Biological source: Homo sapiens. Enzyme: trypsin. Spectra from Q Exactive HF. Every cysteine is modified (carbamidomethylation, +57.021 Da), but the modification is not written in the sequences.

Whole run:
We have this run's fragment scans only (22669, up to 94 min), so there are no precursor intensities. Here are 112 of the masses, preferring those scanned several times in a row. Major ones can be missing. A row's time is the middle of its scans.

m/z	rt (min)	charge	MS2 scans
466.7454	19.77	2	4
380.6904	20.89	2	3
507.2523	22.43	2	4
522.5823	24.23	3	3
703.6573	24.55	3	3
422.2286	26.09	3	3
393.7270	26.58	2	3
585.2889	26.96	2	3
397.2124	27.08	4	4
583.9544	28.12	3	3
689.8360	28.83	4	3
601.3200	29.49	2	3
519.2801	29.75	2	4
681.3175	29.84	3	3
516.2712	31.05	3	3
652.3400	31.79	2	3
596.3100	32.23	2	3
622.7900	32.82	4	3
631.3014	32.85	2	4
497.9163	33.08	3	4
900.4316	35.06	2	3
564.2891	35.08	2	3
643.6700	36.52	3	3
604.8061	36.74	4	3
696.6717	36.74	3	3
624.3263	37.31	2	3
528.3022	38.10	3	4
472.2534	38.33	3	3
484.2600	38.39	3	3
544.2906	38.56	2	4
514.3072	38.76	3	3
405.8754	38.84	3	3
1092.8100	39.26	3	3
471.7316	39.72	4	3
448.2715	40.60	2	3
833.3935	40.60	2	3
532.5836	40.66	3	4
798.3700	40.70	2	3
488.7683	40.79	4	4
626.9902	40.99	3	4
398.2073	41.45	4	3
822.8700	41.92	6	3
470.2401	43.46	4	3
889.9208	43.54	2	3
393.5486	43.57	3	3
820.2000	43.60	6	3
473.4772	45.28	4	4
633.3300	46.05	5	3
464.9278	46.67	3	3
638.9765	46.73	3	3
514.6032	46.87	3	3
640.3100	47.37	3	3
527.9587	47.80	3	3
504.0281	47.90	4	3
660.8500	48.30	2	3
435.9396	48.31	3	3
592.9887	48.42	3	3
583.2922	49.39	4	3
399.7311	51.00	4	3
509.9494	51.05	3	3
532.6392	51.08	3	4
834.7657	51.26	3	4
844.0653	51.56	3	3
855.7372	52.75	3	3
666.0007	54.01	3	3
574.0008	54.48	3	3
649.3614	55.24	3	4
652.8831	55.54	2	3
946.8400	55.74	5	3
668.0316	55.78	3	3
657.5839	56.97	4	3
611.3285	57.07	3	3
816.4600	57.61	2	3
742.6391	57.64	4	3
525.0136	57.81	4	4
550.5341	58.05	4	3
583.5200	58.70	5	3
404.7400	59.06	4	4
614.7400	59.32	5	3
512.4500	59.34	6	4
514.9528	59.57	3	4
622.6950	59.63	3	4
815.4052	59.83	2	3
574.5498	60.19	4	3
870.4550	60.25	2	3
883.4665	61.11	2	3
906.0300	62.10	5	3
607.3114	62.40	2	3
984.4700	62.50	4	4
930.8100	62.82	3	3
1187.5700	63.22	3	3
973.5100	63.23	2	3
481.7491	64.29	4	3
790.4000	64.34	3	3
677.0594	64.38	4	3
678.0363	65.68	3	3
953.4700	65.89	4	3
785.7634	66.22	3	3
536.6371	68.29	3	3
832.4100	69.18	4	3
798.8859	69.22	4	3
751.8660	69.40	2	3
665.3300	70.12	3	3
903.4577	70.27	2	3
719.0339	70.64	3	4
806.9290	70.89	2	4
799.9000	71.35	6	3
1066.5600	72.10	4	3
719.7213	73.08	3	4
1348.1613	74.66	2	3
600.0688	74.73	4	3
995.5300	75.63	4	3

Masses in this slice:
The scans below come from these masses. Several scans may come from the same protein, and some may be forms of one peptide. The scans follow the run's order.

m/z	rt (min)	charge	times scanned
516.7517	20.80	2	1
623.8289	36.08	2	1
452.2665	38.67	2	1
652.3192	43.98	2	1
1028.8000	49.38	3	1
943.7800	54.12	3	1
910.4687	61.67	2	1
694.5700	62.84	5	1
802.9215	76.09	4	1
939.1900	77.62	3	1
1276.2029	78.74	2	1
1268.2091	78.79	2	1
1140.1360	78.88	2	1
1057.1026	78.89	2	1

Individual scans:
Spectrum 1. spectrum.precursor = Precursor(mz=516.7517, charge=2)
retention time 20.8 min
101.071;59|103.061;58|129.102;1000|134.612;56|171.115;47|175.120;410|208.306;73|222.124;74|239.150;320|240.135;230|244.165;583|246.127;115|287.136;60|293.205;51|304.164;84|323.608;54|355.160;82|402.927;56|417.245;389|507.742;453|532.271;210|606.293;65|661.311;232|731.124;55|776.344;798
First choice: QKDEDLER
Probability: 99%
Alternatives: none found
From: Golgin subfamily B member 1 (GOLGB1, Q14789)
Peak identities: 776.34 is y6; 507.74 is precursor-H2O 2+; 175.12 is y1; 417.25 is y3; 239.15 is b2-H2O; 661.31 is y5; 240.14 is b2-NH3; 532.27 is y4; 304.16 is y2; 355.16 is b3-NH3; 287.14 is y2-NH3; 101.07 is a1

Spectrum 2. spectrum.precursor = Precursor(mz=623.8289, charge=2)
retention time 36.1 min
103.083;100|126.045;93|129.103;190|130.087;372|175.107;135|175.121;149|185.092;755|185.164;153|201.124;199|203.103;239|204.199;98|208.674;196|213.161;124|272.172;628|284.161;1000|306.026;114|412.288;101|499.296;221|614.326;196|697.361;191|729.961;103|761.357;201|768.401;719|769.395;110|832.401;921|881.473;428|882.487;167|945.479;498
First choice: TTVLAM(ox)DQVPR
Probability: 99%
Alternatives: none found
From: NAD(P) transhydrogenase, mitochondrial (NNT, Q13423)
Peak identities: 284.16 is b3-H2O; 832.40 is y7; 185.09 is b2-H2O; 768.40 is y7-CH4SO; 272.17 is y2; 945.48 is y8; 203.10 is b2; 499.30 is y4; 761.36 is y6; 201.12 is int. TV; 614.33 is y5; 697.36 is y6-CH4SO; 185.16 is int. VL-CO; 175.12 is y1; 175.11 is a2; 213.16 is int. VL

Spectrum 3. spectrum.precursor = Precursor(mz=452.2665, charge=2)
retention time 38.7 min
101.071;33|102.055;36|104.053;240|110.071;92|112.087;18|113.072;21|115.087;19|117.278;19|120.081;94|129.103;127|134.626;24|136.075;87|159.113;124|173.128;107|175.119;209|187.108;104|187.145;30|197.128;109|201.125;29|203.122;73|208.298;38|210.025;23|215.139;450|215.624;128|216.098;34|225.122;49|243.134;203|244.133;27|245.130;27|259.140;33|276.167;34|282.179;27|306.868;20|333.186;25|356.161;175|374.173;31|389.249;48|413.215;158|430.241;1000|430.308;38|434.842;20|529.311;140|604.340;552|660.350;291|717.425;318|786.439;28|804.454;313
First choice: VSISQLTR
Probability: 99%
Alternatives: none found
From: Golgin subfamily B member 1 (GOLGB1, Q14789)
Peak identities: 604.34 is y5; 717.43 is y6; 804.45 is y7; 175.12 is y1; 159.11 is a2; 187.11 is b2; 389.25 is y3; 276.17 is y2; 259.14 is y2-NH3; 101.07 is imm Q; 786.44 is y7-H2O; 282.18 is b3-H2O; 112.09 is imm R-NH3

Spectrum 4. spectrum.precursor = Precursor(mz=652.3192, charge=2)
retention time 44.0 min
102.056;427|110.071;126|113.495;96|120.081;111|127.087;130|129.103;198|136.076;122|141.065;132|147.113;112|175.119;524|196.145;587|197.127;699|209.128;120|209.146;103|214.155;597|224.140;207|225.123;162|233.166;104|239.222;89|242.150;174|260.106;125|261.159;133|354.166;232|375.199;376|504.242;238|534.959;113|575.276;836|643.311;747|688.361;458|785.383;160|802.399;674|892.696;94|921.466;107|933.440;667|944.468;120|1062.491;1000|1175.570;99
First choice: QLEMNLAEAER
Probability: 99%
Alternatives: none found
From: Golgin subfamily B member 1 (GOLGB1, Q14789)
Peak identities: 1062.49 is y9; 575.28 is y5; 643.31 is precursor-H2O 2+; 802.40 is y7; 933.44 is y8; 214.16 is a2; 175.12 is y1; 688.36 is y6; 102.06 is imm E; 375.20 is y3; 504.24 is y4; 354.17 is b3-NH3; 224.14 is b2-H2O; 242.15 is b2; 225.12 is b2-NH3; 785.38 is y7-NH3; 1175.57 is y10

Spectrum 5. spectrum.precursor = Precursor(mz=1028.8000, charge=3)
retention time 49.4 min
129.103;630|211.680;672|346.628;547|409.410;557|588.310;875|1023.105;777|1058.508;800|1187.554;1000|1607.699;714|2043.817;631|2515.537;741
First choice: DDYNRLQEQFDEQSKENENIGDQLR picked at isotope +1
Probability: 30%
Alternatives: DDYN(deam)RLQEQFDEQSKENENIGDQLR (confidence 15%); DDYNRLQEQFDEQ(deam)SKENENIGDQLR (confidence 5%)
Either deamidation, or the instrument picked a heavier isotope.
From: Golgin subfamily B member 1 (GOLGB1, Q14789), if the peptide is right
Peak identities for the leading candidate: 1187.55 is y10; 588.31 is y5; 1058.51 is y9

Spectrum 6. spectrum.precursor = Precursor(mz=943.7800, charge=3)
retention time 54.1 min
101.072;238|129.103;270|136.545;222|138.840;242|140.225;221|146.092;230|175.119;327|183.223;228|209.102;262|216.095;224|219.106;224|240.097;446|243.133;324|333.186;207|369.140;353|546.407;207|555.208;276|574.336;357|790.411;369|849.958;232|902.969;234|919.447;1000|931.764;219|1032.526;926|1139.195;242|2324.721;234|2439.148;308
First choice: Q(deam)QEADIQNSKFSYEQLETDLQASR
Probability: 50%
Alternatives: QQEADIQNSKFSYEQLETDLQASR picked at isotope +1 (confidence 20%); QQEADIQN(deam)SKFSYEQLETDLQASR (confidence 10%)
Either deamidation, or the instrument picked a heavier isotope.
From: Golgin subfamily B member 1 (GOLGB1, Q14789), if the peptide is right
Peak identities for the leading candidate: 919.45 is y8; 1032.53 is y9; 240.10 is b2-H2O; 790.41 is y7; 574.34 is y5; 369.14 is b3-H2O; 175.12 is y1; 243.13 is int. LE; 555.21 is b5-H2O; 101.07 is imm Q; 333.19 is y3

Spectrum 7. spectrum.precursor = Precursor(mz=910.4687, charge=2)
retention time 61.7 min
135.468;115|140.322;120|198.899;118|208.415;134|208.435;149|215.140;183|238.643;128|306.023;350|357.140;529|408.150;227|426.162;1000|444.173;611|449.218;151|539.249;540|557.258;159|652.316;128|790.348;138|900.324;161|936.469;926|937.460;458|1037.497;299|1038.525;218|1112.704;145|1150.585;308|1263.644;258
First choice: (ac)-EANSIIITPGYGLCAAK
Probability: 40%
Alternatives: none found
From: NAD(P) transhydrogenase, mitochondrial (NNT, Q13423), if the peptide is right
Peak identities: 426.16 is b4-H2O; 936.47 is y9; 444.17 is b4; 539.25 is b5-H2O; 357.14 is b3; 1150.59 is y11; 215.14 is int. IT; 557.26 is b5; 449.22 is y4

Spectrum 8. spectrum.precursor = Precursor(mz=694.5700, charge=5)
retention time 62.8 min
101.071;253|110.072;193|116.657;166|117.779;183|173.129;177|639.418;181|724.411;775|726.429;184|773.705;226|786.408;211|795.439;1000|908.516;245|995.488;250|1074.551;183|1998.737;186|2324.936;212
First choice: TVSHEAEVHAESLQQKLESSQLQIAGLEHLR picked at isotope +1
Probability: 55%
Alternatives: none found
From: Golgin subfamily B member 1 (GOLGB1, Q14789), if the peptide is right
Peak identities: 795.44 is y7; 724.41 is y6; 101.07 is imm Q; 908.52 is y8; 773.71 is b21 3+; 110.07 is imm H; 173.13 is a2

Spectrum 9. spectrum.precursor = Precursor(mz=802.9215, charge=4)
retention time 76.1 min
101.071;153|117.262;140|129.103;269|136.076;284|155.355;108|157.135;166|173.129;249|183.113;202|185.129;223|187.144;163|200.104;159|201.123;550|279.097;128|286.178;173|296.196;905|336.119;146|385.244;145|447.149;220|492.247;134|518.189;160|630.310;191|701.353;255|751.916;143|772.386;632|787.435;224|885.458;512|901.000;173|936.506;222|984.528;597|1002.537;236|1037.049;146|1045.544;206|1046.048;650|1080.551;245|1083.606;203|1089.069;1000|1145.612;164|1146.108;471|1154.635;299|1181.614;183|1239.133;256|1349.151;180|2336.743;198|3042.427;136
First choice: VTIAQGYDALSSMANIAGYKAVVLAANHFGR
Probability: 99%
Alternatives: none found
From: NAD(P) transhydrogenase, mitochondrial (NNT, Q13423)
Peak identities: 1089.07 is y21 2+; 296.20 is b3-H2O; 772.39 is y7; 984.53 is y9; 201.12 is b2; 885.46 is y8; 1154.64 is y11; 136.08 is imm Y; 701.35 is y6; 173.13 is a2; 1080.55 is y21-NH3 2+; 787.44 is y15 2+; 185.13 is int. IA; 936.51 is y18 2+; 1045.54 is y20 2+; 1083.61 is y10; 183.11 is b2-H2O; 630.31 is y5; 286.18 is int. TIA; 901.00 is y17 2+; 157.14 is int. IA-CO; 1145.61 is y22 2+; 200.10 is int. AQ; 101.07 is imm Q; 336.12 is int. GYD; 1037.05 is y20-NH3 2+; 385.24 is b4; 751.92 is y14 2+; 279.10 is int. YD

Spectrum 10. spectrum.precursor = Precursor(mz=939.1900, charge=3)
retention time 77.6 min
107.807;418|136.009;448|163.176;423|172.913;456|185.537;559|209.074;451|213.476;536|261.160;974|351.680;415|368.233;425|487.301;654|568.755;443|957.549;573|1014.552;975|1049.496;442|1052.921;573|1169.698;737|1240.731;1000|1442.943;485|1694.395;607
First choice: LFLASLAAAGSGTDAQVALVNEVKAALGR picked at isotope +2
Probability: 40%
Alternatives: LFLASLAAAGSGTDAQ(deam)VALVNEVKAALGR picked at isotope +1 (confidence 20%)
Either deamidation, or the instrument picked a heavier isotope.
From: E3 ubiquitin-protein ligase HUWE1 (HUWE1, Q7Z6Z7), if the peptide is right
Peak identities for the leading candidate: 1240.73 is y12; 261.16 is b2; 1169.70 is y11; 487.30 is y5; 957.55 is y9

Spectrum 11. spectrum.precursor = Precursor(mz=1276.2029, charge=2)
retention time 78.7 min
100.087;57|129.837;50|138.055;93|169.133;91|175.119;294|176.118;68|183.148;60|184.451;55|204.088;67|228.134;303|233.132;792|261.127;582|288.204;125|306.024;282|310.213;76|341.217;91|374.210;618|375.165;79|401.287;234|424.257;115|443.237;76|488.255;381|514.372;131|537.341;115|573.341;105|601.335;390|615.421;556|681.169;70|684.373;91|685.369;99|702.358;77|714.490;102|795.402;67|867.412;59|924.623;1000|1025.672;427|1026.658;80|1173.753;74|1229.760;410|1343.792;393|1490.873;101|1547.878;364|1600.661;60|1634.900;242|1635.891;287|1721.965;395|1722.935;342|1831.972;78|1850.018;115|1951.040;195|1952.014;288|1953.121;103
First choice: M(ox)ILNLTQSSGFNGFTPLVTLLLR
Probability: 99%
Alternatives: none found
From: E3 ubiquitin-protein ligase HUWE1 (HUWE1, Q7Z6Z7)
Peak identities: 924.62 is y8; 233.13 is a2; 374.21 is b3; 261.13 is b2; 615.42 is y5; 1025.67 is y9; 1229.76 is y11; 1721.97 is y16; 1343.79 is y12; 601.34 is b5; 488.26 is b4; 1547.88 is y14; 228.13 is int. LN; 175.12 is y1; 401.29 is y3; 1951.04 is y18; 514.37 is y4; 288.20 is y2; 1850.02 is y17; 424.26 is b4-CH4SO; 537.34 is b5-CH4SO; 573.34 is a5; 714.49 is y6; 1490.87 is y13; 685.37 is b6-NH3; 341.22 is int. ILN; 684.37 is b6-H2O; 310.21 is b3-CH4SO

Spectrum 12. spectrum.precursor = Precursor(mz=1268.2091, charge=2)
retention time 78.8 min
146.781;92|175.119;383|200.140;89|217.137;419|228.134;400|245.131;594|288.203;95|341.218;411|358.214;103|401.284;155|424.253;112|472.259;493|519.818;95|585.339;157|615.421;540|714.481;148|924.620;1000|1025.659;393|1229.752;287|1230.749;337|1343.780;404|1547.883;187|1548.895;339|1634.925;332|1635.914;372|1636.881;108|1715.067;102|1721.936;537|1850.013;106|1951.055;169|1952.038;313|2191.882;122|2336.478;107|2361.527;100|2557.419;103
Against scan 11, this peptide measures about 15.99 Da lighter. The peaks in common include that scan's y8, y9, y11, y12, y14, y16, y17 and y18. Moved by the same mass: scan 11's b3 to 358.21, b4 to 472.26, b5 to 585.34.
First choice: MILNLTQSSGFNGFTPLVTLLLR
Probability: 99%
Alternatives: none found
From: E3 ubiquitin-protein ligase HUWE1 (HUWE1, Q7Z6Z7)
Peak identities: 924.62 is y8; 245.13 is b2; 615.42 is y5; 1721.94 is y16; 472.26 is b4; 217.14 is a2; 341.22 is int. ILN; 1343.78 is y12; 228.13 is int. LN; 1025.66 is y9; 175.12 is y1; 1548.90 is y14 isotope; 1230.75 is y11 isotope; 1634.93 is y15; 1229.75 is y11; 1547.88 is y14; 1951.06 is y18; 585.34 is b5; 401.28 is y3; 714.48 is y6; 1850.01 is y17; 358.21 is b3; 288.20 is y2; 200.14 is int. LN-CO

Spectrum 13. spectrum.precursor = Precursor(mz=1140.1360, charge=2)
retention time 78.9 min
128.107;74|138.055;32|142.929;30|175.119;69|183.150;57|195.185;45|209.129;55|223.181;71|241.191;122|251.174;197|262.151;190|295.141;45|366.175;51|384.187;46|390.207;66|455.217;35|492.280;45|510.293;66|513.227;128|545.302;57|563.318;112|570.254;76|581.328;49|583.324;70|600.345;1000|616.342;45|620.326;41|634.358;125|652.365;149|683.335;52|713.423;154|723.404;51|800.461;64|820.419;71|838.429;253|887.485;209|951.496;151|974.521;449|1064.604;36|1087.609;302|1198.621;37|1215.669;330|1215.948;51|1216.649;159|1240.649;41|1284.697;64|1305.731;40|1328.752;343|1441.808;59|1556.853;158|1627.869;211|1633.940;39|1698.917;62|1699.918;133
First choice: (ac)-LLGPSAAADILQLSSSLPLQSR
Probability: 75%
Alternatives: none found
From: E3 ubiquitin-protein ligase HUWE1 (HUWE1, Q7Z6Z7), if the peptide is right
Peak identities: 600.35 is y5; 974.52 is y9; 1328.75 is y12; 1215.67 is y11; 1087.61 is y10; 838.43 is b9; 887.49 is y8; 251.17 is b2-H2O; 262.15 is y2; 1556.85 is y14; 713.42 is y6; 951.50 is b10; 652.37 is b7; 513.23 is int. PSAAAD; 634.36 is b7-H2O; 241.19 is a2; 563.32 is b6-H2O; 128.11 is a1; 820.42 is b9-H2O; 583.32 is y5-NH3; 175.12 is y1; 390.21 is y3; 510.29 is b5; 800.46 is y7; 1698.92 is y16; 723.40 is b8; 581.33 is b6; 492.28 is b5-H2O; 1305.73 is b13; 1198.62 is y11-NH3; 1064.60 is b11

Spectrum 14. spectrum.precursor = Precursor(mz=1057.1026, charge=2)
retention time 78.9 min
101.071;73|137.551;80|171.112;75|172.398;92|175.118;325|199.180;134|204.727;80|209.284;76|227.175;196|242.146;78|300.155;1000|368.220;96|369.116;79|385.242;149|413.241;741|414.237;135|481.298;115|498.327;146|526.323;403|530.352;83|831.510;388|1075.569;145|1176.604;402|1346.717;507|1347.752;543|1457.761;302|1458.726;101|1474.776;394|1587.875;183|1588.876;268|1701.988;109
First choice: IGEILIQGLTEDMVTVLIR
Probability: 99%
Alternatives: none found
From: E3 ubiquitin-protein ligase HUWE1 (HUWE1, Q7Z6Z7)
Peak identities: 300.16 is b3; 413.24 is b4; 1346.72 is y12; 526.32 is b5; 1474.78 is y13; 831.51 is y7; 175.12 is y1; 1457.76 is y13-NH3; 1588.88 is y14 isotope; 227.18 is int. IL; 1587.88 is y14; 385.24 is a4; 498.33 is a5; 1075.57 is y9; 199.18 is int. IL-CO; 171.11 is b2; 101.07 is imm Q

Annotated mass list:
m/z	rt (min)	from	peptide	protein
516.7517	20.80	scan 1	QKDEDLER	GOLGB1
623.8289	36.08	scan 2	TTVLAM(ox)DQVPR	NNT
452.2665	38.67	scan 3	VSISQLTR	GOLGB1
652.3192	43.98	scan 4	QLEMNLAEAER	GOLGB1
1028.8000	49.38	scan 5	DDYNRLQEQFDEQSKENENIGDQLR picked at isotope +1 (only a guess)	GOLGB1, if the peptide is right
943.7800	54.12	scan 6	Q(deam)QEADIQNSKFSYEQLETDLQASR (only a guess)	GOLGB1, if the peptide is right
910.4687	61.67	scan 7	(ac)-EANSIIITPGYGLCAAK (only a guess)	NNT, if the peptide is right
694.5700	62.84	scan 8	TVSHEAEVHAESLQQKLESSQLQIAGLEHLR picked at isotope +1 (uncertain)	GOLGB1, if the peptide is right
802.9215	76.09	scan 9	VTIAQGYDALSSMANIAGYKAVVLAANHFGR	NNT
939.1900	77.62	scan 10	LFLASLAAAGSGTDAQVALVNEVKAALGR picked at isotope +2 (only a guess)	HUWE1, if the peptide is right
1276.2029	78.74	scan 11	M(ox)ILNLTQSSGFNGFTPLVTLLLR	HUWE1
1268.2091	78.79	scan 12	MILNLTQSSGFNGFTPLVTLLLR	HUWE1
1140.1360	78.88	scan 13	(ac)-LLGPSAAADILQLSSSLPLQSR (uncertain)	HUWE1, if the peptide is right
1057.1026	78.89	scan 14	IGEILIQGLTEDMVTVLIR	HUWE1

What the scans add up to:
- Scans 1, 3 and 4: 3 peptides of Golgin subfamily B member 1 (GOLGB1, Q14789). These scans cover residues 768-778, 2118-2125 and 2609-2616 of its 3259 residues. Scans 5, 6 and 8 may belong here too.
- Scans 2 and 9: 2 peptides of NAD(P) transhydrogenase, mitochondrial (NNT, Q13423). These scans cover residues 172-213 of its 1086 residues. Scan 7 may belong here too.
- Scans 11, 12 and 14: 2 peptides of E3 ubiquitin-protein ligase HUWE1 (HUWE1, Q7Z6Z7). These scans cover residues 1742-1760 and 1803-1825 of its 4374 residues. Scans 10 and 13 may belong here too.